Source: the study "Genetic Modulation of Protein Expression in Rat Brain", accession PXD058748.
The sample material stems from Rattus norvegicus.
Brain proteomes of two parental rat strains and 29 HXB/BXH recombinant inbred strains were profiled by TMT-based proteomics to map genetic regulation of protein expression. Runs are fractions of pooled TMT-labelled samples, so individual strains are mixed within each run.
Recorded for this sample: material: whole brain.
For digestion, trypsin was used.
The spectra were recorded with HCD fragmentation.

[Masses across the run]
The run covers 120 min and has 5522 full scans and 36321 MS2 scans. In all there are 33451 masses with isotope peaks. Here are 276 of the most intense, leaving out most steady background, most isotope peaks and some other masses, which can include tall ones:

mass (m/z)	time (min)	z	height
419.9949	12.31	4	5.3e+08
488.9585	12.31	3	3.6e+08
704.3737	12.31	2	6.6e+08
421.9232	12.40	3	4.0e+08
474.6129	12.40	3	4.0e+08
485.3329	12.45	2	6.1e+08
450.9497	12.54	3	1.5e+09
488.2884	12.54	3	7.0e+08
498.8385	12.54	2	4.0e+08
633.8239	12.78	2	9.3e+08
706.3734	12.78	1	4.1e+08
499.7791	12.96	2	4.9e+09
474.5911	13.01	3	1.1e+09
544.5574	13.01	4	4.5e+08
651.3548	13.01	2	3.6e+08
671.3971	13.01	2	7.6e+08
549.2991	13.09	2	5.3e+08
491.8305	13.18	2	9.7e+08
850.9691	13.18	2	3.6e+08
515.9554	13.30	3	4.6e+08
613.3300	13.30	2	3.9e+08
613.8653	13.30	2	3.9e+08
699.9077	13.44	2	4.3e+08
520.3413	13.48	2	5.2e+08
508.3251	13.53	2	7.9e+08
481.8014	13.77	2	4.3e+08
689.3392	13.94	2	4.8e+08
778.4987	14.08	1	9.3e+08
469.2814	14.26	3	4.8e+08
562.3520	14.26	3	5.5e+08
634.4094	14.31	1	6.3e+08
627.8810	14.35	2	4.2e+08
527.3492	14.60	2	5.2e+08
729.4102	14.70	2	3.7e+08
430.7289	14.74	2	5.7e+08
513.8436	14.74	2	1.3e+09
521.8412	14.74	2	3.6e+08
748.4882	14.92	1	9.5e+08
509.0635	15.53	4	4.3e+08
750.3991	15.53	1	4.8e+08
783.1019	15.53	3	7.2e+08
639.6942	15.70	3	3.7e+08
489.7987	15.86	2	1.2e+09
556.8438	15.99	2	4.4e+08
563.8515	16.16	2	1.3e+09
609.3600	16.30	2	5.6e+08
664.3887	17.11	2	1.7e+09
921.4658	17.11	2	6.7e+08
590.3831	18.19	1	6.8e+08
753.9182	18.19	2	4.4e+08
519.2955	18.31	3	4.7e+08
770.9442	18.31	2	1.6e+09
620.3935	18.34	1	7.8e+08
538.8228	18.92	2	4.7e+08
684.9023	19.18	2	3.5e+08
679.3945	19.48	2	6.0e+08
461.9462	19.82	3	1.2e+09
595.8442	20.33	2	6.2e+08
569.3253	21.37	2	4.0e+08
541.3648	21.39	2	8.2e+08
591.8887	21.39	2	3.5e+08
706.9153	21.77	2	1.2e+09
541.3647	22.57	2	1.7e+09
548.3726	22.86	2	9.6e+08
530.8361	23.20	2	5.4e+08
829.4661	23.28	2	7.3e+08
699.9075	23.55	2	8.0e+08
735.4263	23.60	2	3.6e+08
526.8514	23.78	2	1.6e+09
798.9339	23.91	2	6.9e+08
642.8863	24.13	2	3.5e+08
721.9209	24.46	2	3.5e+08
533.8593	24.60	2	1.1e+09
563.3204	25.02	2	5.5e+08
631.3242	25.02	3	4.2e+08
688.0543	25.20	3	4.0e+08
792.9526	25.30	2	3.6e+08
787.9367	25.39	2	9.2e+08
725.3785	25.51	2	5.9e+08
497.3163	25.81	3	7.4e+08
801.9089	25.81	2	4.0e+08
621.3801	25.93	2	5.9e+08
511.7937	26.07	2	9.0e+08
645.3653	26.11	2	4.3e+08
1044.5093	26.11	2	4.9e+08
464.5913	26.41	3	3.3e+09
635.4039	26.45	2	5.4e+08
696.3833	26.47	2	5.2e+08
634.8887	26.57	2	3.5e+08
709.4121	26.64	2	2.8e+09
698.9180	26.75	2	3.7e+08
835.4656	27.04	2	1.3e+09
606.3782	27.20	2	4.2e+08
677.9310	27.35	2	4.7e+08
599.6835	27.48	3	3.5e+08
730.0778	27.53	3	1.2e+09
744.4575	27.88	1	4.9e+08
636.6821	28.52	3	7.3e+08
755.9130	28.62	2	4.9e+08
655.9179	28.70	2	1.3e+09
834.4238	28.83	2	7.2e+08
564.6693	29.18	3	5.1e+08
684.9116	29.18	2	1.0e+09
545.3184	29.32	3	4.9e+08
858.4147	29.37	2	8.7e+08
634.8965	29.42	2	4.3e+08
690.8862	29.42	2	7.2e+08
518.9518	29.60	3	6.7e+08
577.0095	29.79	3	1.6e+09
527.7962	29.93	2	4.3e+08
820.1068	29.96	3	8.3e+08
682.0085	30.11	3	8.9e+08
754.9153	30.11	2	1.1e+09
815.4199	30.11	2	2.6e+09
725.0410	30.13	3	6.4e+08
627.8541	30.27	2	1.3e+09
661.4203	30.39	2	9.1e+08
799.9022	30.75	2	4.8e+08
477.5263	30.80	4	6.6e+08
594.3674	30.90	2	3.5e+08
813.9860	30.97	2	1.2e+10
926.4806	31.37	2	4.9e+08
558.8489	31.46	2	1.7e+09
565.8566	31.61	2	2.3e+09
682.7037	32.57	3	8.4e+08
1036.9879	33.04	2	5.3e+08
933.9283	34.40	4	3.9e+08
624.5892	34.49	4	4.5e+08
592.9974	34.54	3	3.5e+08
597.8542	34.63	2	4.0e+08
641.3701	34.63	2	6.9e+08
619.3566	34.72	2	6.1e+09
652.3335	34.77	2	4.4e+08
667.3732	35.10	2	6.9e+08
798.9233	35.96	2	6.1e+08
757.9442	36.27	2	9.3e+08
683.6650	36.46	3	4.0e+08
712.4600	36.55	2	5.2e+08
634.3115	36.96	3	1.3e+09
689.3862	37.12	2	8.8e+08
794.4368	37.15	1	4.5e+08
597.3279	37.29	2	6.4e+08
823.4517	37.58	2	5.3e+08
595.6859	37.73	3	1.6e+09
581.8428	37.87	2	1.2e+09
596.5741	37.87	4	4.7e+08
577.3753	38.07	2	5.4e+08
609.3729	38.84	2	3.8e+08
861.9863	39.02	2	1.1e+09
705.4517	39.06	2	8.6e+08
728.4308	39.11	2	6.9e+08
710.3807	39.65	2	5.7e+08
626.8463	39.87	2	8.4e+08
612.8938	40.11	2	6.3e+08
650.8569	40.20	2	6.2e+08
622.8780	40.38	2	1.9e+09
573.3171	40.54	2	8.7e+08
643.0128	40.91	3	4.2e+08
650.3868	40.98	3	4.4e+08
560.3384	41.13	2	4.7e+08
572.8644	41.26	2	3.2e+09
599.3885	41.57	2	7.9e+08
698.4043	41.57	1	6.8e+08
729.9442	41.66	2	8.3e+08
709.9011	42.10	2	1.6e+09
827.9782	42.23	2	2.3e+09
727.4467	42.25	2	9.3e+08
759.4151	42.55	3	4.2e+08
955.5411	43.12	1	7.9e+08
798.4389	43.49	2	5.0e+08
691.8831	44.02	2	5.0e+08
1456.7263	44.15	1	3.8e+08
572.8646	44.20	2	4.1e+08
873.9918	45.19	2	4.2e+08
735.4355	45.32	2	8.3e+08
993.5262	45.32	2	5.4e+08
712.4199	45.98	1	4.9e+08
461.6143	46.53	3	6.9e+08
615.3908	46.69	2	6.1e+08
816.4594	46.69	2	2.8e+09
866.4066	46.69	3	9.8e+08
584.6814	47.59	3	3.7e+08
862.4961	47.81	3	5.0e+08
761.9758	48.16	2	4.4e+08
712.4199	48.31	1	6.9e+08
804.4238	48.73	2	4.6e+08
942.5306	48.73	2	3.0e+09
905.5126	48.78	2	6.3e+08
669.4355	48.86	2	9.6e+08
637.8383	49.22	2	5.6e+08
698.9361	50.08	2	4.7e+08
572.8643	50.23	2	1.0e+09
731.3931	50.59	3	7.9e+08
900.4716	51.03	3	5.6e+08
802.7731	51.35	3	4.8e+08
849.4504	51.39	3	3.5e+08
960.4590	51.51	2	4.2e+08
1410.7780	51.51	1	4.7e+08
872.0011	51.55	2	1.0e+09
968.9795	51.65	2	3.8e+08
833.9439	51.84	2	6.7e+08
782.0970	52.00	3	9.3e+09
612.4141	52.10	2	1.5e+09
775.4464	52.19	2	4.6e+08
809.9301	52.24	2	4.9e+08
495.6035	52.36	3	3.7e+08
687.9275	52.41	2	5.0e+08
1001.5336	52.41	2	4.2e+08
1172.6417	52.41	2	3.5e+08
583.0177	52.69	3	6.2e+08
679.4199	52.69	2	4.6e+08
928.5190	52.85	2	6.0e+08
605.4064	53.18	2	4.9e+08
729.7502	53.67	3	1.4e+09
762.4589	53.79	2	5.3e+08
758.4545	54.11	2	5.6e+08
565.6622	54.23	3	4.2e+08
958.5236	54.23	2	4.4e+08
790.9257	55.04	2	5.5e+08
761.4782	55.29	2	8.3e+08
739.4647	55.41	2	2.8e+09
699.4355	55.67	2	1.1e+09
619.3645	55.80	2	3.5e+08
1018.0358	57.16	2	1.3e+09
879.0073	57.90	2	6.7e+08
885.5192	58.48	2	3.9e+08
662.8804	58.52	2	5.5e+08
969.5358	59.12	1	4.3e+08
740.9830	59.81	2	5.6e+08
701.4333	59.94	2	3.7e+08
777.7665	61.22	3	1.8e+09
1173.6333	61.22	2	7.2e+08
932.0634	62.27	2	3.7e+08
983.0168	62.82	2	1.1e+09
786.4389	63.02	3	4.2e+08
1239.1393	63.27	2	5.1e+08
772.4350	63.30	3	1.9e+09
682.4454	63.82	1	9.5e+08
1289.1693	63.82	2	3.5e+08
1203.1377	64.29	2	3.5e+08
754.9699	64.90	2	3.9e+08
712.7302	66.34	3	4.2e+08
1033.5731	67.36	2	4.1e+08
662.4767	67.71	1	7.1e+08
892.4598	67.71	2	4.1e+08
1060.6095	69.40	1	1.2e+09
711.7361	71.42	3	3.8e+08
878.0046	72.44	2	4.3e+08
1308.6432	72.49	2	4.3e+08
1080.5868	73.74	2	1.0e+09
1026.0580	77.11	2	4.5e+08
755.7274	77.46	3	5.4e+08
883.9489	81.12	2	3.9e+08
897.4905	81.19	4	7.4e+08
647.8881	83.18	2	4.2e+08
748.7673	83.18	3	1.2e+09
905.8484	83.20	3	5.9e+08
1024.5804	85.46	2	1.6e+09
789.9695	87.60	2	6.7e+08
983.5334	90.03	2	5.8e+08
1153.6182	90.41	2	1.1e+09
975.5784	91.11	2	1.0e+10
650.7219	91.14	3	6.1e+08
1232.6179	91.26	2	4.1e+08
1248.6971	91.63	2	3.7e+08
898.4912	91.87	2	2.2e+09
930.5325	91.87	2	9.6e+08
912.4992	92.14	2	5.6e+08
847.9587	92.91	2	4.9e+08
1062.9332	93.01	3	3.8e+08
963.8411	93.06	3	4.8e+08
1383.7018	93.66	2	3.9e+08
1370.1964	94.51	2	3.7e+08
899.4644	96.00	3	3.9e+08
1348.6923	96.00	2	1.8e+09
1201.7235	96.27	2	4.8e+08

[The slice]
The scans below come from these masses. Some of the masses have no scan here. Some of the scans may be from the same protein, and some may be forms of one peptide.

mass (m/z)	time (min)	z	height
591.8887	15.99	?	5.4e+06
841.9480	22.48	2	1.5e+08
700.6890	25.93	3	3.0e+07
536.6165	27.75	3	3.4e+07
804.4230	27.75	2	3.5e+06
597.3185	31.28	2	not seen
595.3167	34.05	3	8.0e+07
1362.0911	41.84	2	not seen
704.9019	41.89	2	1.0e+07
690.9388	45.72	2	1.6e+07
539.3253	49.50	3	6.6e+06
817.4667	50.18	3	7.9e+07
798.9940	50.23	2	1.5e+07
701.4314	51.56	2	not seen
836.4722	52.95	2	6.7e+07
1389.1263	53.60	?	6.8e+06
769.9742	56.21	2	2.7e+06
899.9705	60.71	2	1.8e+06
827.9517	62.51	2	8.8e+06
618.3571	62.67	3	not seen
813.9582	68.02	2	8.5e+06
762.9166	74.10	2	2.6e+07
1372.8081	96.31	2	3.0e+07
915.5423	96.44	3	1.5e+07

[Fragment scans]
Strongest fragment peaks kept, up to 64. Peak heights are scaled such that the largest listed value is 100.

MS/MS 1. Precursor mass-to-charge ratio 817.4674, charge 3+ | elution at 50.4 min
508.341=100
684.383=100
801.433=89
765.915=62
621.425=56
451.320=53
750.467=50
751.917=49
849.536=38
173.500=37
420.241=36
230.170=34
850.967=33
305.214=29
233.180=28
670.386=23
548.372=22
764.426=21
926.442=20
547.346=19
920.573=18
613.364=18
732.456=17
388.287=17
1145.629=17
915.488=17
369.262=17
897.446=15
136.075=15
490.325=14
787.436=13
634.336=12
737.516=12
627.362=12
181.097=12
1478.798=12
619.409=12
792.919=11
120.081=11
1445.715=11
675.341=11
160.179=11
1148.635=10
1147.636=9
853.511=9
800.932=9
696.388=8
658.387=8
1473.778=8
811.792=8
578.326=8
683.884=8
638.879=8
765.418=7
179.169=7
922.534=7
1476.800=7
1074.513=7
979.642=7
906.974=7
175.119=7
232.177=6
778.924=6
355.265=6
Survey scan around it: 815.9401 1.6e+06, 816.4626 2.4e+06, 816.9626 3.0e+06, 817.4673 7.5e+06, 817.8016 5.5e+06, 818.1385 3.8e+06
Possible identities: {"[TMTpro]-K[TMTpro]LENC[Carbamidomethyl]NYAVELGK[TMTpro]": "70%", "[TMTpro]-K[TMTpro]IENC[Carbamidomethyl]NYAVELGK[TMTpro]": "30%"}
Leucine and isoleucine cannot be told apart here.
Ion assignments (first sequence): {"136.075": "Imm-Y", "305.214": "whole tag", "369.262": "b1++", "451.320": "y1", "490.325": "b3++", "508.341": "y2", "547.346": "b4++", "621.425": "y3", "627.362": "b5++", "684.383": "b6++", "732.456": "y4-H2O", "737.516": "b1", "750.467": "y4", "765.915": "b7++", "792.919": "b8-NH3++", "801.433": "b8++", "811.792": "p-NH3+++", "849.536": "y5", "850.967": "b9++", "906.974": "b10-NH3++", "915.488": "b10++", "920.573": "y6", "979.642": "b3"}

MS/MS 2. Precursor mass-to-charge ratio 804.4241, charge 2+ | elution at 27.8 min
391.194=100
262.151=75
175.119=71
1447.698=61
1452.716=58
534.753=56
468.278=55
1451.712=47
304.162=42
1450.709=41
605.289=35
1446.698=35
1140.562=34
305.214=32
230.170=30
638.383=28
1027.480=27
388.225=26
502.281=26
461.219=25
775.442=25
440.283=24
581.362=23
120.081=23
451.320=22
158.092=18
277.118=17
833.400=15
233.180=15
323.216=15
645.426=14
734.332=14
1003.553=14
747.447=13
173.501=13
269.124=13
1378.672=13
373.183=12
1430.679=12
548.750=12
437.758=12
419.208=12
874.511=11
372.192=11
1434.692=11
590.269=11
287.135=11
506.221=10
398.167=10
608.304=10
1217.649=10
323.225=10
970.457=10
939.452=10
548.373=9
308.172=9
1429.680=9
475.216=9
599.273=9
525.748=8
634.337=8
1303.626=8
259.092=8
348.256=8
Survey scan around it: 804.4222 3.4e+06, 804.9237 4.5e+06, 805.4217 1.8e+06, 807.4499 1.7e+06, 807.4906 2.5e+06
Possible identities: {"[TMTpro]-YLGHVEVDESR": "99%"}
Ion assignments: {"158.092": "y1-NH3", "175.119": "y1", "262.151": "y2", "305.214": "whole tag", "308.172": "int(LGH)", "373.183": "y3-H2O", "391.194": "y3", "437.758": "b5++", "440.283": "a1", "468.278": "b1", "502.281": "b6++", "506.221": "y4", "581.362": "b2", "605.289": "y5", "638.383": "b3", "734.332": "y6", "747.447": "a4", "775.442": "b4", "833.400": "y7", "874.511": "b5", "970.457": "y8", "1003.553": "b6", "1027.480": "y9", "1140.562": "y10", "1217.649": "b8"}

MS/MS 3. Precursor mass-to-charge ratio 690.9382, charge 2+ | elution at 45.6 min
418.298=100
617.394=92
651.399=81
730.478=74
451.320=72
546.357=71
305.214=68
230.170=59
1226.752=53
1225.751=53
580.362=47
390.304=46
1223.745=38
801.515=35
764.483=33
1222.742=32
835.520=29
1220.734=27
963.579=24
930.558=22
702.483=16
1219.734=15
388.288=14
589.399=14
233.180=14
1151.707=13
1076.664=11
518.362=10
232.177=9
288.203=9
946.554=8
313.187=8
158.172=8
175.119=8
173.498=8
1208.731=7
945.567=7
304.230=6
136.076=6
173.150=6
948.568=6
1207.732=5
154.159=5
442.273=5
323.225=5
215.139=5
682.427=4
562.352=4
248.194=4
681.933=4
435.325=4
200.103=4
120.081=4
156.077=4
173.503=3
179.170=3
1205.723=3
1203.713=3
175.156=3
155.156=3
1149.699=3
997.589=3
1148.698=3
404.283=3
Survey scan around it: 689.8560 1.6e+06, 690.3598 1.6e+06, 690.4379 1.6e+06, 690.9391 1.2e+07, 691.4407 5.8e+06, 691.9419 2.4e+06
Possible identities: {"[TMTpro]-LQAIAEK[TMTpro]": "95%"}
Ion assignments: {"200.103": "int(QA)", "305.214": "whole tag", "313.187": "int(QAI)", "390.304": "a1", "418.298": "b1", "451.320": "y1", "518.362": "a2", "546.357": "b2", "562.352": "y2-H2O", "580.362": "y2", "589.399": "a3", "617.394": "b3", "651.399": "y3", "681.933": "p-H2O++", "682.427": "p-NH3++", "702.483": "a4", "730.478": "b4", "764.483": "y4", "801.515": "b5", "835.520": "y5", "930.558": "b6", "945.567": "y6-H2O", "946.554": "y6-NH3", "963.579": "y6"}

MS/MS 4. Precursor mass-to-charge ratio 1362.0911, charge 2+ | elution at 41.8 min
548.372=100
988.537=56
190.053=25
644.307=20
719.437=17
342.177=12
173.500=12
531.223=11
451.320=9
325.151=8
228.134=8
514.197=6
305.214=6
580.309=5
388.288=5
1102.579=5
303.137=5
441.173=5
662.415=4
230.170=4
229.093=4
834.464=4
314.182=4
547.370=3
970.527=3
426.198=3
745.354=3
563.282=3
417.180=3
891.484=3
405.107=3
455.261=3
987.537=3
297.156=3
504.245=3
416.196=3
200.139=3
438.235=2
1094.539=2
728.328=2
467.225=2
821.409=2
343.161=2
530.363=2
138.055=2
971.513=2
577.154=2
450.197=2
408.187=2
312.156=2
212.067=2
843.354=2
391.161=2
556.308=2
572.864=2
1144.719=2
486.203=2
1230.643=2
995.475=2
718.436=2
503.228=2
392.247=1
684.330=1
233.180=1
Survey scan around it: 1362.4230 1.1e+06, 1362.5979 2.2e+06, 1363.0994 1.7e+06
Possible identities: {"[Acetyl]-M[Oxidation]LNNLTDC[Carbamidomethyl]EDGDGGANPGDGNPK[TMTpro]": "99%"}
Ion assignments: {"190.053": "b1", "200.139": "int(LN-CO)", "228.134": "int(LN)", "229.093": "int(NN)", "303.137": "b2", "305.214": "whole tag", "342.177": "int(LNN)", "405.107": "int(DC[Carbamidomethyl]E)", "417.180": "b3", "441.173": "int(PGDGN)", "451.320": "y1", "455.261": "int(LNNL)", "467.225": "b4-CH4SO", "503.228": "a4", "514.197": "b4-NH3", "530.363": "y2-H2O", "531.223": "b4", "548.372": "y2", "580.309": "b5-CH4SO", "644.307": "b5", "662.415": "y3", "719.437": "y4", "728.328": "b6-NH3", "745.354": "b6", "834.464": "y5", "843.354": "b7-NH3", "891.484": "y6", "970.527": "y7-H2O", "971.513": "y7-NH3", "988.537": "y7", "1102.579": "y8", "1230.643": "y10"}

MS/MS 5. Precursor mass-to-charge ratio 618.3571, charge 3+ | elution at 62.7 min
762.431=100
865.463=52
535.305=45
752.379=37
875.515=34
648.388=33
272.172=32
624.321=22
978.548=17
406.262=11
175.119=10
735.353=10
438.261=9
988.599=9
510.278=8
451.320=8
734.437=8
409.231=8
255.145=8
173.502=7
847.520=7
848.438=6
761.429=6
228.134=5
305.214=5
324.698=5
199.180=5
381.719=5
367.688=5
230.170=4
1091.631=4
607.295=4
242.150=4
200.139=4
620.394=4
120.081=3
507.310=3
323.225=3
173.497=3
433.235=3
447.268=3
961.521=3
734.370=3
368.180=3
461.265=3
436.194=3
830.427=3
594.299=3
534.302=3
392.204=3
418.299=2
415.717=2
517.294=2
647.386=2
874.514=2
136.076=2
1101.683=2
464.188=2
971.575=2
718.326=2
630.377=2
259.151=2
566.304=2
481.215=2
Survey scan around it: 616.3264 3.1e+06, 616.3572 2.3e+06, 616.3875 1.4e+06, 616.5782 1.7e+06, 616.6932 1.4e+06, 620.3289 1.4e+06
Possible identities: {"[TMTpro]-TELNLLLQNTHPR": "99%"}
Ion assignments: {"175.119": "y1", "200.139": "int(LN-CO)", "228.134": "int(LN)", "242.150": "int(LQ)", "255.145": "y2-NH3", "272.172": "y2", "305.214": "whole tag", "367.688": "y6-H2O++", "368.180": "y6-NH3++", "392.204": "y3-NH3", "406.262": "b1", "409.231": "y3", "433.235": "y7++", "481.215": "int(QNTH)", "507.310": "a2", "510.278": "y4", "517.294": "b2-H2O", "535.305": "b2", "607.295": "y5-NH3", "620.394": "a3", "624.321": "y5", "630.377": "b3-H2O", "648.388": "b3", "734.370": "y6-H2O", "734.437": "a4", "735.353": "y6-NH3", "752.379": "y6", "762.431": "b4", "847.520": "a5", "848.438": "y7-NH3", "865.463": "y7", "875.515": "b5", "961.521": "y8-NH3", "971.575": "b6-NH3", "978.548": "y8", "988.599": "b6", "1091.631": "y9", "1101.683": "b7"}

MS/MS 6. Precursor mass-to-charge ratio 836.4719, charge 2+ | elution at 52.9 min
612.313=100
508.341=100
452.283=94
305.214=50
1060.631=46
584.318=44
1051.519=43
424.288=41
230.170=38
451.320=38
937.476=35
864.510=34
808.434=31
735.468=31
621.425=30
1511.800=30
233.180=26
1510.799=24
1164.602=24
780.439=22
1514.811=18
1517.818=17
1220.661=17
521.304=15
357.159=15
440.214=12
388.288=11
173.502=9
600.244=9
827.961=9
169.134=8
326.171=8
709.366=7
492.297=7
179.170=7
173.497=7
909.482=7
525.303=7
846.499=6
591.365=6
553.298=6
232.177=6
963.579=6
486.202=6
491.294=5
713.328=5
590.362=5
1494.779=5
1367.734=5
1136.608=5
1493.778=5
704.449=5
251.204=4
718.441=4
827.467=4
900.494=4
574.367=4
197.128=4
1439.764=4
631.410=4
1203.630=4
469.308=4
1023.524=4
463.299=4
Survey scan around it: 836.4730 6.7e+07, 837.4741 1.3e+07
Possible identities: {"[TMTpro]-FC[Carbamidomethyl]PVENIGK[TMTpro]": "99%"}
Ion assignments: {"169.134": "int(PV-CO)", "197.128": "int(PV)", "305.214": "whole tag", "326.171": "int(PVE)", "357.159": "int(C[Carbamidomethyl]PV)", "424.288": "a1", "440.214": "int(PVEN)", "451.320": "y1", "452.283": "b1", "486.202": "int(C[Carbamidomethyl]PVE)", "508.341": "y2", "553.298": "int(PVENI)", "584.318": "a2", "612.313": "b2", "621.425": "y3", "709.366": "b3", "718.441": "y4-NH3", "735.468": "y4", "780.439": "a4", "808.434": "b4", "827.467": "p-H2O++", "827.961": "p-NH3++", "846.499": "y5-H2O", "864.510": "y5", "909.482": "a5", "937.476": "b5", "963.579": "y6", "1023.524": "a6", "1051.519": "b6", "1060.631": "y7", "1136.608": "a7", "1164.602": "b7", "1220.661": "y8"}

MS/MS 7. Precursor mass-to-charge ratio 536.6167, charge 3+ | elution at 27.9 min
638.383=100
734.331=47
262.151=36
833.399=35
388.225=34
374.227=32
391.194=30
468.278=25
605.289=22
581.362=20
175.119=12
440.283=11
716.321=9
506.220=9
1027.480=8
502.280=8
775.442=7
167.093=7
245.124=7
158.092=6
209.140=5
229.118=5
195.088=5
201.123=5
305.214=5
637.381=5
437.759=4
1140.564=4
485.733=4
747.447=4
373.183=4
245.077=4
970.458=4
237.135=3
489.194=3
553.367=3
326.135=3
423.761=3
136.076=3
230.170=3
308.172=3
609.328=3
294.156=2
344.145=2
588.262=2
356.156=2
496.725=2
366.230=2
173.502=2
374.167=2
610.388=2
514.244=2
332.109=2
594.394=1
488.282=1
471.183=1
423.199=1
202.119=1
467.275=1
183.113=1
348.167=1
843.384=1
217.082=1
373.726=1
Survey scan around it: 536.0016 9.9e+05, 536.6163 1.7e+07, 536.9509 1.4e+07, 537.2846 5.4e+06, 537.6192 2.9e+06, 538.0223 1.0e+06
Same neutral mass as scan 2, at another charge and at about the same time. Shared peaks include that scan's y3, y4, y5, y6, y7, y8, y9 and y10.
Possible identities: {"[TMTpro]-YLGHVEVDESR": "99%"}
Ion assignments: {"136.076": "Imm-Y", "158.092": "y1-NH3", "167.093": "int(GH-CO)", "175.119": "y1", "195.088": "int(GH)", "201.123": "int(VE-CO)", "209.140": "int(HV-CO)", "217.082": "int(ES)", "229.118": "int(VE)", "237.135": "int(HV)", "245.077": "int(DE)", "245.124": "y2-NH3", "262.151": "y2", "294.156": "int(GHV)", "305.214": "whole tag", "308.172": "int(LGH)", "326.135": "int(EVD-H2O)", "332.109": "int(DES)", "344.145": "int(EVD)", "373.183": "y3-H2O", "374.167": "y3-NH3", "388.225": "b4++", "391.194": "y3", "423.199": "int(GHVE)", "437.759": "b5++", "440.283": "a1", "468.278": "b1", "485.733": "y8++", "489.194": "y4-NH3", "502.280": "b6++", "506.220": "y4", "514.244": "y9++", "553.367": "a2", "581.362": "b2", "588.262": "y5-NH3", "605.289": "y5", "609.328": "b8++", "610.388": "a3", "638.383": "b3", "716.321": "y6-H2O", "734.331": "y6", "747.447": "a4", "775.442": "b4", "833.399": "y7", "970.458": "y8", "1027.480": "y9", "1140.564": "y10"}

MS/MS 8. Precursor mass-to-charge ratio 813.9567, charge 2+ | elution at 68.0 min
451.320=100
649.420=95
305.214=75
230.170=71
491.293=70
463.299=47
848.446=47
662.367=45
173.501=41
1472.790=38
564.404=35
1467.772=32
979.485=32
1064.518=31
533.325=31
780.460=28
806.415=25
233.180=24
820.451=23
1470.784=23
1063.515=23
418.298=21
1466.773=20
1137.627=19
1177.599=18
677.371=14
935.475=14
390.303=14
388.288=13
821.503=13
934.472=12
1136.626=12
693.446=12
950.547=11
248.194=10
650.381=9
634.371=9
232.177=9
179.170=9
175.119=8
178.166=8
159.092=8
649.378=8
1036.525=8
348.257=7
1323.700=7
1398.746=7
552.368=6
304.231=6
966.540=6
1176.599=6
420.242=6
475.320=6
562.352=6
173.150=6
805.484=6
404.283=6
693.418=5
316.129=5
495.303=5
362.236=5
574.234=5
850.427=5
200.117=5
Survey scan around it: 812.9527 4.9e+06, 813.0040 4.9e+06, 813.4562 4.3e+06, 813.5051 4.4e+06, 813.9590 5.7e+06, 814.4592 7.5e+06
Possible identities: {"[TMTpro]-WWEQEIK[TMTpro]": "99%"}
Ion assignments: {"159.092": "Imm-W", "305.214": "whole tag", "451.320": "y1", "463.299": "a1", "491.293": "b1", "564.404": "y2", "649.378": "a2", "677.371": "b2", "693.446": "y3", "806.415": "b3", "821.503": "y4", "934.472": "b4", "950.547": "y5", "1063.515": "b5", "1136.626": "y6", "1176.599": "b6"}

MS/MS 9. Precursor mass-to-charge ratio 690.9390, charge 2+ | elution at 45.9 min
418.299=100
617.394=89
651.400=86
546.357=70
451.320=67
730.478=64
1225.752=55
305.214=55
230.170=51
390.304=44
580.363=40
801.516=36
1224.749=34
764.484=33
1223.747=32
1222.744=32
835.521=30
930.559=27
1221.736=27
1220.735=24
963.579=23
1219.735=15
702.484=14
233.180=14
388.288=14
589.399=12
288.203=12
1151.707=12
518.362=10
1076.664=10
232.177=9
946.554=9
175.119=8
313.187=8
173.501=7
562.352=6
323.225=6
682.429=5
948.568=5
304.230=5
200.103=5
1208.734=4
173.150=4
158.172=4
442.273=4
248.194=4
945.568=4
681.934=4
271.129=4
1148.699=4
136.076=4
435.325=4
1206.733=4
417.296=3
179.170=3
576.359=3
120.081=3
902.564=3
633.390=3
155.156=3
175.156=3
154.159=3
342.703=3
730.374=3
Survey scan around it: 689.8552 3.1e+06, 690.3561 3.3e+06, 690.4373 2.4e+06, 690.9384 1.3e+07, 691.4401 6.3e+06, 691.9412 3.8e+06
The same precursor as scan 3 and at about the same time. The peaks in common include that scan's b5, b6, y1, y2, y3, y4, y5 and y6.
Possible identities: {"[TMTpro]-LQAIAEK[TMTpro]": "90%"}
Ion assignments: {"200.103": "int(QA)", "305.214": "whole tag", "313.187": "int(QAI)", "390.304": "a1", "418.299": "b1", "451.320": "y1", "518.362": "a2", "546.357": "b2", "562.352": "y2-H2O", "580.363": "y2", "589.399": "a3", "617.394": "b3", "633.390": "y3-H2O", "651.400": "y3", "681.934": "p-H2O++", "682.429": "p-NH3++", "702.484": "a4", "730.478": "b4", "764.484": "y4", "801.516": "b5", "835.521": "y5", "902.564": "a6", "930.559": "b6", "945.568": "y6-H2O", "946.554": "y6-NH3", "963.579": "y6"}

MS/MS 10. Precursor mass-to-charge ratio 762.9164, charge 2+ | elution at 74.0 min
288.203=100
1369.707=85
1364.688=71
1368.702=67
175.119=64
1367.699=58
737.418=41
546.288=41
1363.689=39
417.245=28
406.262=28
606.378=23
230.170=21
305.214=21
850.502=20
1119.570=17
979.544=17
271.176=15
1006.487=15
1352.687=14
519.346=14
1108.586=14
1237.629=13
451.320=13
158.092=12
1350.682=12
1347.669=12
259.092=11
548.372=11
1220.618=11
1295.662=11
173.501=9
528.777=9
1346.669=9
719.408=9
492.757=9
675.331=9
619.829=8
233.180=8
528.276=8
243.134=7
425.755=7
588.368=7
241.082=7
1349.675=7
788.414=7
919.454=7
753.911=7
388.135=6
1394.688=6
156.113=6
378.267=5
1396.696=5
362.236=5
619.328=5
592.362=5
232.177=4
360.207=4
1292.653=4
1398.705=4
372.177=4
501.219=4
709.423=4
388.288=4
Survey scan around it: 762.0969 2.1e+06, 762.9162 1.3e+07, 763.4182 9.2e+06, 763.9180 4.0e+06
Possible identities: {"[TMTpro]-TLSMIEEEIR": "99%"}
Ion assignments: {"158.092": "y1-NH3", "175.119": "y1", "241.082": "int(EE-H2O)", "243.134": "int(IE)", "259.092": "int(EE)", "271.176": "y2-NH3", "288.203": "y2", "305.214": "whole tag", "372.177": "int(IEE)", "378.267": "a1", "388.135": "int(EEE)", "406.262": "b1", "417.245": "y3", "501.219": "int(IEEE)", "519.346": "b2", "528.276": "y4-H2O", "546.288": "y4", "588.368": "b3-H2O", "606.378": "b3", "675.331": "y5", "709.423": "a4", "719.408": "b4-H2O", "737.418": "b4", "753.911": "p-H2O++", "788.414": "y6", "850.502": "b5", "919.454": "y7", "979.544": "b6", "1006.487": "y8", "1108.586": "b7", "1119.570": "y9", "1237.629": "b8"}

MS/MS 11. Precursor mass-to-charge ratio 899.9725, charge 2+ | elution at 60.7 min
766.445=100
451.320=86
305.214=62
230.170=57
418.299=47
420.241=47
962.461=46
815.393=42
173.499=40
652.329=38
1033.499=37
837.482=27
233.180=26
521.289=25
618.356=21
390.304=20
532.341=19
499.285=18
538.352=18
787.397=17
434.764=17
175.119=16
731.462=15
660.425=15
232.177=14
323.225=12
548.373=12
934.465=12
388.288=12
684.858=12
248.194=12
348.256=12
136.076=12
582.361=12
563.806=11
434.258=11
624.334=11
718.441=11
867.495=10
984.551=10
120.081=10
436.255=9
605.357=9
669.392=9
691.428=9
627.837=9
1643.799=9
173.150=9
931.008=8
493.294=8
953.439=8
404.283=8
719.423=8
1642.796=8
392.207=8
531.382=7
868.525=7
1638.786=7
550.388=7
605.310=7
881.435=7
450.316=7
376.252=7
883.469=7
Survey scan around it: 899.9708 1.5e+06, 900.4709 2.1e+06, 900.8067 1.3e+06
Possible identities: {"[TMTpro]-DTMYFAPSMK[TMTpro]": "99%"}
Ion assignments: {"120.081": "Imm-F", "136.076": "Imm-Y", "305.214": "whole tag", "420.241": "b1", "451.320": "y1", "493.294": "a2", "521.289": "b2", "582.361": "y2", "624.334": "a3", "652.329": "b3", "669.392": "y3", "766.445": "y4", "787.397": "a4", "815.393": "b4", "837.482": "y5", "934.465": "a5", "962.461": "b5", "984.551": "y6", "1033.499": "b6"}

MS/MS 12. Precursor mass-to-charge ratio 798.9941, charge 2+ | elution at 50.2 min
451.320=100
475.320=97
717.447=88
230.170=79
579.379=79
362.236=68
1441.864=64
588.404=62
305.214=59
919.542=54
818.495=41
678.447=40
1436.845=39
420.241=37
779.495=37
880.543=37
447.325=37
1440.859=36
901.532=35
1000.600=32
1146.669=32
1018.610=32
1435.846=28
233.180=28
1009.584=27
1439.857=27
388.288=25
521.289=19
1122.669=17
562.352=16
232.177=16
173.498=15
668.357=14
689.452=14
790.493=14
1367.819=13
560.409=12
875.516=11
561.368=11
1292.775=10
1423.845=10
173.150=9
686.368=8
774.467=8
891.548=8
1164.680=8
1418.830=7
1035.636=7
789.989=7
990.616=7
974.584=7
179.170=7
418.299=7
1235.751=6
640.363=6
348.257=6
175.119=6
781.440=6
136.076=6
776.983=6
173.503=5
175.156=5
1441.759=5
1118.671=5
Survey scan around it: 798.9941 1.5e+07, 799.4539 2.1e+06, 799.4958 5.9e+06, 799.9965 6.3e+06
Possible identities: {"[TMTpro]-GLLETTVQK[TMTpro]": "99%"}
Ion assignments: {"305.214": "whole tag", "362.236": "b1", "447.325": "a2", "451.320": "y1", "475.320": "b2", "560.409": "a3", "561.368": "y2-H2O", "562.352": "y2-NH3", "579.379": "y2", "588.404": "b3", "678.447": "y3", "689.452": "a4", "717.447": "b4", "779.495": "y4", "789.989": "p-H2O++", "818.495": "b5", "880.543": "y5", "891.548": "a6", "901.532": "b6-H2O", "919.542": "b6", "990.616": "a7", "1000.600": "b7-H2O", "1009.584": "y6", "1018.610": "b7", "1118.671": "a8", "1122.669": "y7", "1146.669": "b8", "1235.751": "y8"}

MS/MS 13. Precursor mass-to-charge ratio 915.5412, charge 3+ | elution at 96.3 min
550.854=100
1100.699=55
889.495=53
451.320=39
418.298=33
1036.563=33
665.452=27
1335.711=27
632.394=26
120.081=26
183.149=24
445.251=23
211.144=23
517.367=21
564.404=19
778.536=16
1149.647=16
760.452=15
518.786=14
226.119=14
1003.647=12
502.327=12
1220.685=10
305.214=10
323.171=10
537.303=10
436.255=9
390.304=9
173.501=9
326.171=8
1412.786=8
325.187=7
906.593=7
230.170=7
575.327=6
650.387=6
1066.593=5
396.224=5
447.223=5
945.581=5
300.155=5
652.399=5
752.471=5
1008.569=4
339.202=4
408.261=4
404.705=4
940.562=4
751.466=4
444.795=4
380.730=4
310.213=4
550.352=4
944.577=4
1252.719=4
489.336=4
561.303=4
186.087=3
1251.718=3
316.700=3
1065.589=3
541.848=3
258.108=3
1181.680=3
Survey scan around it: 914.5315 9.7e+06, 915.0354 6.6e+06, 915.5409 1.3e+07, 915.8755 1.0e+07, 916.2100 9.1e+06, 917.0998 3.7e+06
Possible identities: {"[TMTpro]-LVDQEFLADPLVPPQLTIK[TMTpro]": "99%"}
Ion assignments: {"120.081": "Imm-F", "183.149": "int(PL-CO)", "211.144": "int(PL)", "226.119": "int(PQ)", "258.108": "int(QE)", "300.155": "int(LAD)", "305.214": "whole tag", "310.213": "int(PLV)", "323.171": "int(PPQ)", "326.171": "int(DPL)", "339.202": "int(PQL)", "390.304": "a1", "418.298": "b1", "436.255": "int(PPQL)", "444.795": "y5-H2O++", "447.223": "int(FLAD)", "451.320": "y1", "502.327": "y6++", "517.367": "b2", "537.303": "int(PPQLT)", "541.848": "y7-H2O++", "550.854": "y7++", "564.404": "y2", "632.394": "b3", "650.387": "int(PPQLTI)", "665.452": "y3", "760.452": "b4", "778.536": "y4", "889.495": "b5", "906.593": "y5", "1003.647": "y6", "1008.569": "a6", "1036.563": "b6", "1100.699": "y7", "1149.647": "b7", "1220.685": "b8", "1335.711": "b9"}

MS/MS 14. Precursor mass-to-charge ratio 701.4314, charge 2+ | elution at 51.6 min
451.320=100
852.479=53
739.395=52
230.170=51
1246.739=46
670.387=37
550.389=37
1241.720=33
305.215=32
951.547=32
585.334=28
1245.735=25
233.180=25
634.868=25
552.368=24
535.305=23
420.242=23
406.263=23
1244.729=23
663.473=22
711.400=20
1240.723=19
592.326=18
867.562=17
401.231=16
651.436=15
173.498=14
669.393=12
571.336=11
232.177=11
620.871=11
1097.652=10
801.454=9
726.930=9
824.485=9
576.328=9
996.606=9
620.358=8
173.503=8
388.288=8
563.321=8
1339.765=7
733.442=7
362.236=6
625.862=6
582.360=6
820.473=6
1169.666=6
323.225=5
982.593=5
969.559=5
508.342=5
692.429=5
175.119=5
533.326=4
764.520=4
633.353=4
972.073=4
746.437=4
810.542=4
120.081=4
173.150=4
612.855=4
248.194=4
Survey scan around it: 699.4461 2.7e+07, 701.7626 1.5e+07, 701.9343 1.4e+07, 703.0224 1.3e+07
Possible identities: {"[TMTpro]-TEGFLVK[TMTpro]": "99%"}
Ion assignments: {"120.081": "Imm-F", "305.215": "whole tag", "406.263": "b1", "451.320": "y1", "535.305": "b2", "550.389": "y2", "592.326": "b3", "663.473": "y3", "692.429": "p-H2O++", "711.400": "a4", "739.395": "b4", "810.542": "y4", "824.485": "a5", "852.479": "b5", "867.562": "y5", "951.547": "b6", "996.606": "y6"}

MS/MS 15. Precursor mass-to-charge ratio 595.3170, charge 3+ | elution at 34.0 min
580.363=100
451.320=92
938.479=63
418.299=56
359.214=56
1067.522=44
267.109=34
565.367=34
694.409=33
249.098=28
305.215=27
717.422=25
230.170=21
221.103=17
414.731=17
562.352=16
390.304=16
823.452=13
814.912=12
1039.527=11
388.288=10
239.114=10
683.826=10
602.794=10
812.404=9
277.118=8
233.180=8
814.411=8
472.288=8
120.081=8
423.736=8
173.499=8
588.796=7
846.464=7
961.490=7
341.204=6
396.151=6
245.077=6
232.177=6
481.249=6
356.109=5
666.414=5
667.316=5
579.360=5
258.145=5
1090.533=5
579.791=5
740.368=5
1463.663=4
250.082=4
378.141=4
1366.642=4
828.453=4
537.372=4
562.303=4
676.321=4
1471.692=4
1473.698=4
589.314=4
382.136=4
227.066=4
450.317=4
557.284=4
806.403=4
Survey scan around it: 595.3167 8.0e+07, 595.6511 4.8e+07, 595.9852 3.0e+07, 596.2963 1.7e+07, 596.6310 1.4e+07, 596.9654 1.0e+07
Possible identities: {"[TMTpro]-LFEEDEHEK[TMTpro]": "99%"}
Ion assignments: {"120.081": "Imm-F", "227.066": "int(ED-H2O)", "239.114": "int(EH-CO)", "245.077": "int(ED)", "249.098": "int(EH-H2O)", "267.109": "int(EH)", "277.118": "int(FE)", "305.215": "whole tag", "359.214": "y3++", "378.141": "int(EHE-H2O)", "382.136": "int(DEH)", "390.304": "a1", "396.151": "int(EHE)", "414.731": "y4-H2O++", "418.299": "b1", "423.736": "y4++", "451.320": "y1", "481.249": "y5++", "537.372": "a2", "562.352": "y2-H2O", "565.367": "b2", "580.363": "y2", "589.314": "p-H2O+++", "602.794": "b7++", "666.414": "a3", "667.316": "b8++", "683.826": "y8++", "694.409": "b3", "717.422": "y3", "823.452": "b4", "828.453": "y4-H2O", "846.464": "y4", "938.479": "b5", "961.490": "y5", "1039.527": "a6", "1067.522": "b6", "1090.533": "y6", "1366.642": "y8"}

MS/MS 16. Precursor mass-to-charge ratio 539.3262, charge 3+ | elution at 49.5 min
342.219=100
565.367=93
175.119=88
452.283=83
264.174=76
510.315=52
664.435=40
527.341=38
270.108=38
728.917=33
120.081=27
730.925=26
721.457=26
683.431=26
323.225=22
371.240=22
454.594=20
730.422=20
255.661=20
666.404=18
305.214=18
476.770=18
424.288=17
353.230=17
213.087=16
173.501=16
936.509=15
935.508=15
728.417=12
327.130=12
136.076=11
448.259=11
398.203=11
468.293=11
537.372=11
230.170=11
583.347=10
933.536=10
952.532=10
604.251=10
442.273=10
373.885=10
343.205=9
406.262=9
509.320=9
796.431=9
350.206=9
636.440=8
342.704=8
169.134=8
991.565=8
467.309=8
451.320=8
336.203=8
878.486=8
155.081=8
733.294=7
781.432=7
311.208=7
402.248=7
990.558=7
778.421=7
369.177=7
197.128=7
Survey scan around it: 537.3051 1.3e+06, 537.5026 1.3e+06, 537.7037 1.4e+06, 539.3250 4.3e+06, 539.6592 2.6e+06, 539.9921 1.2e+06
Possible identities: {"[TMTpro]-FLVGPDGVPVRR": "99%"}
Ion assignments: {"120.081": "Imm-F", "155.081": "int(GP)", "169.134": "int(VP-CO)", "175.119": "y1", "197.128": "int(VP)", "213.087": "int(PD)", "255.661": "y4-NH3++", "264.174": "y4++", "270.108": "int(GPD)", "305.214": "whole tag", "327.130": "int(GPDG)", "342.219": "y6++", "353.230": "int(PVR)", "369.177": "int(VGPD)", "424.288": "a1", "448.259": "y8++", "452.283": "b1", "476.770": "y9++", "510.315": "y4-NH3", "527.341": "y4", "537.372": "a2", "565.367": "b2", "636.440": "a3", "664.435": "b3", "666.404": "y6-NH3", "683.431": "y6", "721.457": "b4", "781.432": "y7-NH3", "878.486": "y8-NH3", "933.536": "b6", "935.508": "y9-NH3", "936.509": "y9-NH3 isotope", "952.532": "y9", "990.558": "b7", "991.565": "b7 isotope"}

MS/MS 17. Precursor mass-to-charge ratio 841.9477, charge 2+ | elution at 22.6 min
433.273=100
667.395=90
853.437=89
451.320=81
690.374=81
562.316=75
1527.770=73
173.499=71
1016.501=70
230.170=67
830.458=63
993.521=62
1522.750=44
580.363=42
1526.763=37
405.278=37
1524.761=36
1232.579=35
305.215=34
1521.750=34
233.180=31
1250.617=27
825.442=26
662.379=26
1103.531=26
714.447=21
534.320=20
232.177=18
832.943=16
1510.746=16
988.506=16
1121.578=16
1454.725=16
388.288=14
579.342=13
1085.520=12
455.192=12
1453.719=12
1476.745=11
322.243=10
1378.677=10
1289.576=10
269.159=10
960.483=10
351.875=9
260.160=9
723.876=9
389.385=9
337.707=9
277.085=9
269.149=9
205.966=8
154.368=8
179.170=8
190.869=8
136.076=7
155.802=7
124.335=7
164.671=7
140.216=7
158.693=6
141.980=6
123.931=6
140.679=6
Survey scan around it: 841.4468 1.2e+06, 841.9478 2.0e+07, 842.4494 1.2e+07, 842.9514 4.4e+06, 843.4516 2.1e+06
Possible identities: {"[TMTpro]-QEQYYSEK[TMTpro]": "99%"}
Ion assignments: {"136.076": "Imm-Y", "305.215": "whole tag", "405.278": "a1", "433.273": "b1", "451.320": "y1", "455.192": "int(QYY)", "534.320": "a2", "562.316": "b2", "580.363": "y2", "662.379": "a3", "667.395": "y3", "690.374": "b3", "825.442": "a4", "830.458": "y4", "832.943": "p-H2O++", "853.437": "b4", "988.506": "a5", "993.521": "y5", "1016.501": "b5", "1085.520": "b6-H2O", "1103.531": "b6", "1121.578": "y6", "1232.579": "b7", "1250.617": "y7"}

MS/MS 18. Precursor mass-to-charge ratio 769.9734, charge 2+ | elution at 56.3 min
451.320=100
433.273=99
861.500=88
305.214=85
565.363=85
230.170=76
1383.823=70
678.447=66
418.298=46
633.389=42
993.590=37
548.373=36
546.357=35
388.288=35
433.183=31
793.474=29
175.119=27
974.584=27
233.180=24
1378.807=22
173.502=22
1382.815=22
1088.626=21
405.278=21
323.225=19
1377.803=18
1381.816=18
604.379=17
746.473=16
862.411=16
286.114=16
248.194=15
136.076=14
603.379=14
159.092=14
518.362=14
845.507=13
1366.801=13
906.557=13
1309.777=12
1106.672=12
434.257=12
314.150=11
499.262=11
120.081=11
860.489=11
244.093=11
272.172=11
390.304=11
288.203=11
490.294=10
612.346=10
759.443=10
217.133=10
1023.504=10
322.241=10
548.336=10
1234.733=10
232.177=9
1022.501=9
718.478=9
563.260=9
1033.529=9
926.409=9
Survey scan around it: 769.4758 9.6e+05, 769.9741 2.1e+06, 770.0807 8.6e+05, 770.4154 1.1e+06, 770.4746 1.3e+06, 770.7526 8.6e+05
Possible identities: {"[TMTpro]-QLSLDINK[TMTpro]": "99%"}
Ion assignments: {"305.214": "whole tag", "405.278": "a1", "433.273": "b1", "451.320": "y1", "518.362": "a2", "546.357": "b2", "548.336": "y2-NH3", "565.363": "y2", "633.389": "b3", "678.447": "y3", "718.478": "a4", "746.473": "b4", "793.474": "y4", "861.500": "b5", "906.557": "y5", "974.584": "b6", "993.590": "y6", "1088.626": "b7", "1106.672": "y7"}

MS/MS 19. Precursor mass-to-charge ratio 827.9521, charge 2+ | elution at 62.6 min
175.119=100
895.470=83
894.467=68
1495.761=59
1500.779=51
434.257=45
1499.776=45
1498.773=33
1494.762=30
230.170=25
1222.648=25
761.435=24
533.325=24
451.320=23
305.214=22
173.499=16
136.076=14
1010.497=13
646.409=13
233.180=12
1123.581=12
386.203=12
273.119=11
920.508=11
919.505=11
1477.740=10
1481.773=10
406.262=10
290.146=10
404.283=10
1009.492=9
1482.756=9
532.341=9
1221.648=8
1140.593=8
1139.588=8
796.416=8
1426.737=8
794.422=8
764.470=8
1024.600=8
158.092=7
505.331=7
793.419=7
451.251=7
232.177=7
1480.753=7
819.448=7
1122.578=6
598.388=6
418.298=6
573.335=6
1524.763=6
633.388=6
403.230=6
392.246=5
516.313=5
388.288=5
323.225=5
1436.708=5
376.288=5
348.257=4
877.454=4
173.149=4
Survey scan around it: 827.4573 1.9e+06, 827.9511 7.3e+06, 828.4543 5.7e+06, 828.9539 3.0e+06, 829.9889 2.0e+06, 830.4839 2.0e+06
Possible identities: {"[TMTpro]-EVIDTGYGILDR": "99%"}
Ion assignments: {"136.076": "Imm-Y", "158.092": "y1-NH3", "175.119": "y1", "273.119": "y2-NH3", "290.146": "y2", "305.214": "whole tag", "386.203": "y3-NH3", "403.230": "y3", "406.262": "a1", "434.257": "b1", "505.331": "a2", "516.313": "y4", "533.325": "b2", "573.335": "y5", "646.409": "b3", "761.435": "b4", "793.419": "y7", "894.467": "y8", "919.505": "b6", "920.508": "b6 isotope", "1009.492": "y9", "1122.578": "y10", "1139.588": "b8", "1140.593": "b8 isotope", "1221.648": "y11"}

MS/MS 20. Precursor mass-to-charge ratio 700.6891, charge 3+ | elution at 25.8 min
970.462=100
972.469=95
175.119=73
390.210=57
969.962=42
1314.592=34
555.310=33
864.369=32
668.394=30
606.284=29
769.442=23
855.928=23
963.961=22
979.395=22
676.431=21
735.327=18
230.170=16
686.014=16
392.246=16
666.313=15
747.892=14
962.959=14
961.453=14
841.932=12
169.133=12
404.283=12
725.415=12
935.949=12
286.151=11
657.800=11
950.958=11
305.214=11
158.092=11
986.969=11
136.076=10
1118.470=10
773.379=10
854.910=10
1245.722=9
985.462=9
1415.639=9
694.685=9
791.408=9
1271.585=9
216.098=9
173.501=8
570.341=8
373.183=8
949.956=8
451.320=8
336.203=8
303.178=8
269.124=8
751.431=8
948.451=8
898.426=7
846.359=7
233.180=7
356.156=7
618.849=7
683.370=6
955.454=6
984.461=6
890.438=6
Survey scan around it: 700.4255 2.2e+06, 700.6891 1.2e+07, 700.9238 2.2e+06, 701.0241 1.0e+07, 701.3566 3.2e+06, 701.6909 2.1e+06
Possible identities: {"[TMTpro]-SYLTPVRDEESESQR": "99%"}
Ion assignments: {"136.076": "Imm-Y", "158.092": "y1-NH3", "175.119": "y1", "216.098": "int(SQ)", "286.151": "y2-NH3", "303.178": "y2", "305.214": "whole tag", "373.183": "y3-NH3", "390.210": "y3", "392.246": "b1", "555.310": "b2", "606.284": "y5", "618.849": "b8++", "657.800": "y11-NH3++", "666.313": "y11++", "668.394": "b3", "683.370": "b9++", "694.685": "p-H2O+++", "735.327": "y6", "747.892": "b10++", "751.431": "b4-H2O", "769.442": "b4", "773.379": "y13++", "791.408": "b11++", "846.359": "y7-H2O", "854.910": "y14++", "855.928": "b12++", "864.369": "y7", "890.438": "b13-H2O++", "979.395": "y8", "1118.470": "y9-NH3", "1314.592": "y11-NH3", "1415.639": "y12-NH3"}

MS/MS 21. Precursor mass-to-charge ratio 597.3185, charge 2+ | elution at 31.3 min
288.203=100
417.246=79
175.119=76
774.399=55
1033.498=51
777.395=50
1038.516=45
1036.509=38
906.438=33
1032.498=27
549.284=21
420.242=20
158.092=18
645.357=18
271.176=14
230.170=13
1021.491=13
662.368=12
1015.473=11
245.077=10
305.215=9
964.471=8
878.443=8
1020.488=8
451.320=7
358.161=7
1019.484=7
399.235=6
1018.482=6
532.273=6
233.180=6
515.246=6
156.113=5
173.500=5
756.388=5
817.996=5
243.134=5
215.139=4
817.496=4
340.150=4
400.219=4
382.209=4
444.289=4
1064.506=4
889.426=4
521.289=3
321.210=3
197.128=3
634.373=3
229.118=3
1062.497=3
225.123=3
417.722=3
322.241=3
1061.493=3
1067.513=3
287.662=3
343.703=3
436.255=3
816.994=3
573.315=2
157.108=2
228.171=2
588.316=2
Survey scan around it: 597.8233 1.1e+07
Possible identities: {"[TMTpro]-DELDELR": "65%", "[TMTpro]-DEIDELR": "15%", "[TMTpro]-DELDEIR": "15%"}
Leucine and isoleucine cannot be told apart here.
Ion assignments (first sequence): {"157.108": "y1-H2O", "158.092": "y1-NH3", "175.119": "y1", "215.139": "int(EL-CO)", "225.123": "int(EL-H2O)", "229.118": "int(LD)", "243.134": "int(EL)", "245.077": "int(DE)", "271.176": "y2-NH3", "288.203": "y2", "305.215": "whole tag", "340.150": "int(ELD-H2O)", "358.161": "int(ELD)", "399.235": "y3-H2O", "400.219": "y3-NH3", "417.246": "y3", "420.242": "b1", "515.246": "y4-NH3", "521.289": "a2", "532.273": "y4", "549.284": "b2", "588.316": "p-H2O++", "634.373": "a3", "645.357": "y5", "662.368": "b3", "756.388": "y6-H2O", "774.399": "y6", "777.395": "b4", "878.443": "a5", "906.438": "b5"}

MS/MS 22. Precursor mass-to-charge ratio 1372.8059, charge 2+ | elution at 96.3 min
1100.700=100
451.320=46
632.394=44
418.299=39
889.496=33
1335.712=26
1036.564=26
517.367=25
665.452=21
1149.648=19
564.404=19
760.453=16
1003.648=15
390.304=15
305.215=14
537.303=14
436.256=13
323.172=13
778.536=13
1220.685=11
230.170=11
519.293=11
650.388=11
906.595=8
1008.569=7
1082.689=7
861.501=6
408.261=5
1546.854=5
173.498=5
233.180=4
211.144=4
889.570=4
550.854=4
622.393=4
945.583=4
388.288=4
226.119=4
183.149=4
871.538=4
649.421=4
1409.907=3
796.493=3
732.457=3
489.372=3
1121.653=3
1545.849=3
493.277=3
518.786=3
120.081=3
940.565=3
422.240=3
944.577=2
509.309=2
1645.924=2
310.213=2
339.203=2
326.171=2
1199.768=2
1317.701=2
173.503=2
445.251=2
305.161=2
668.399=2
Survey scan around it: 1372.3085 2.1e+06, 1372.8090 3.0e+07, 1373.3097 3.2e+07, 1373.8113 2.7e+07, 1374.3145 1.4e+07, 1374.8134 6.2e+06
The same neutral mass as scan 13, at another charge and at about the same time. Recurring here: scan 13's b9, y1, y2, y3, y4, y5, y6 and y7.
Possible identities: {"[TMTpro]-LVDQEFLADPLVPPQLTIK[TMTpro]": "99%"}
Ion assignments: {"120.081": "Imm-F", "183.149": "int(PL-CO)", "211.144": "int(PL)", "226.119": "int(PQ)", "305.215": "whole tag", "310.213": "int(PLV)", "323.172": "int(PPQ)", "326.171": "int(DPL)", "339.203": "int(PQL)", "390.304": "a1", "418.299": "b1", "422.240": "int(VPPQ)", "436.256": "int(PPQL)", "451.320": "y1", "489.372": "a2", "517.367": "b2", "537.303": "int(PPQLT)", "564.404": "y2", "632.394": "b3", "650.388": "int(PPQLTI)", "665.452": "y3", "732.457": "a4", "760.453": "b4", "778.536": "y4", "861.501": "a5", "889.496": "b5", "889.570": "y5-NH3", "906.595": "y5", "1003.648": "y6", "1008.569": "a6", "1036.564": "b6", "1082.689": "y7-H2O", "1100.700": "y7", "1121.653": "a7", "1149.648": "b7", "1199.768": "y8", "1220.685": "b8", "1317.701": "b9-H2O", "1335.712": "b9", "1409.907": "y10", "1545.849": "b11", "1546.854": "b11 isotope"}

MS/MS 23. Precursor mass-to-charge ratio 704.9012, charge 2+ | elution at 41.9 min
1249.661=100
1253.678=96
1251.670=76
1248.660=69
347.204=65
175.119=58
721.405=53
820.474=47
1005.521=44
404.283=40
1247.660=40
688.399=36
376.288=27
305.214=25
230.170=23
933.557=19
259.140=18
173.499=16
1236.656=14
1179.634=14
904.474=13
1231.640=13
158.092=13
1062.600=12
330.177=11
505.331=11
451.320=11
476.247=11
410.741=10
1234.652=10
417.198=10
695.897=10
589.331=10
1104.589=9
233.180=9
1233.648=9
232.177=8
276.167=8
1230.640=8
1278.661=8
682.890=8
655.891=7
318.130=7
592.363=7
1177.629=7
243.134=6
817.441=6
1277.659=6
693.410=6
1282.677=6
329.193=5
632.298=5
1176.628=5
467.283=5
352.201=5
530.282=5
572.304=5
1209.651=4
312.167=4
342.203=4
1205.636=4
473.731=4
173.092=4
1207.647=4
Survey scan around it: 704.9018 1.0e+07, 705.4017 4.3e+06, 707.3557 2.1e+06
Possible identities: {"[TMTpro]-VTSEVLEATR": "99%"}
Ion assignments: {"158.092": "y1-NH3", "173.092": "int(AT)", "175.119": "y1", "243.134": "int(LE)", "259.140": "y2-NH3", "276.167": "y2", "305.214": "whole tag", "318.130": "int(TSE)", "329.193": "y3-H2O", "330.177": "y3-NH3", "342.203": "int(EVL)", "347.204": "y3", "376.288": "a1", "404.283": "b1", "417.198": "int(TSEV)", "476.247": "y4", "505.331": "b2", "572.304": "y5-NH3", "589.331": "y5", "592.363": "b3", "688.399": "y6", "693.410": "a4", "695.897": "p-H2O++", "721.405": "b4", "817.441": "y7", "820.474": "b5", "904.474": "y8", "933.557": "b6", "1005.521": "y9", "1062.600": "b7"}

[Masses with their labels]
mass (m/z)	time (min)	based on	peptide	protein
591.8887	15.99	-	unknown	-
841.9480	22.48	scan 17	[TMTpro]-QEQYYSEK[TMTpro]	Plcb1
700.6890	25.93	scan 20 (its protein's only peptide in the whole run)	[TMTpro]-SYLTPVRDEESESQR	Ppp1r12a (rests on one peptide)
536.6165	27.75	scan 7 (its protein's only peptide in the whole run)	[TMTpro]-YLGHVEVDESR	Numb (rests on one peptide)
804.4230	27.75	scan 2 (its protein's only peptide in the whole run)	[TMTpro]-YLGHVEVDESR	Numb (rests on one peptide)
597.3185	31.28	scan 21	[TMTpro]-DELDELR (I or L uncertain)	Mtcl3 (or a close relative)
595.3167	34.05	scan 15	[TMTpro]-LFEEDEHEK[TMTpro]	Pakap
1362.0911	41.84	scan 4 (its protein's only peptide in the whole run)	[Acetyl]-M[Oxidation]LNNLTDC[Carbamidomethyl]EDGDGGANPGDGNPK[TMTpro]	Slc12a5 (or a close relative) (rests on one peptide)
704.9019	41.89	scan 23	[TMTpro]-VTSEVLEATR	Pakap
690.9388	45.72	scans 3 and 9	[TMTpro]-LQAIAEK[TMTpro]	Pakap
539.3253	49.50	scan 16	[TMTpro]-FLVGPDGVPVRR	Gpx1
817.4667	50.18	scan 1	[TMTpro]-K[TMTpro]LENC[Carbamidomethyl]NYAVELGK[TMTpro] (I or L uncertain)	Pls3
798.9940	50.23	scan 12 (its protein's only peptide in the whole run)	[TMTpro]-GLLETTVQK[TMTpro]	Sart1 (rests on one peptide)
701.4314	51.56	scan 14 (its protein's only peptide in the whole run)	[TMTpro]-TEGFLVK[TMTpro]	Camsap1 (rests on one peptide)
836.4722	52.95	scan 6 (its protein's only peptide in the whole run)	[TMTpro]-FC[Carbamidomethyl]PVENIGK[TMTpro]	Pmpca (rests on one peptide)
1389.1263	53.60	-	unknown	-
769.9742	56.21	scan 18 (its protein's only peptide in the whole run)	[TMTpro]-QLSLDINK[TMTpro]	Brdt (or a close relative) (rests on one peptide)
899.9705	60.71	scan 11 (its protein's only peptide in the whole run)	[TMTpro]-DTMYFAPSMK[TMTpro]	Naf1 (rests on one peptide)
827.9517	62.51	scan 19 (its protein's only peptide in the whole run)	[TMTpro]-EVIDTGYGILDR	Cnpy3 (rests on one peptide)
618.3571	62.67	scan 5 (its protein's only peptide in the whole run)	[TMTpro]-TELNLLLQNTHPR	Rnf31 (rests on one peptide)
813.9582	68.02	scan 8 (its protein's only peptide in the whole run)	[TMTpro]-WWEQEIK[TMTpro]	Mdga2 (rests on one peptide)
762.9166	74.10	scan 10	[TMTpro]-TLSMIEEEIR	Pakap
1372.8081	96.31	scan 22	[TMTpro]-LVDQEFLADPLVPPQLTIK[TMTpro]	Ndufs1
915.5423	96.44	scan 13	[TMTpro]-LVDQEFLADPLVPPQLTIK[TMTpro]	Ndufs1

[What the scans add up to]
- Scans 3, 9, 10, 15 and 23: 4 peptides of Paralemmin A kinase anchor protein (Pakap, A0A8I6ADB4). These scans cover residues 13-19, 391-399, 926-935 and 1046-1055 of its 1081 residues.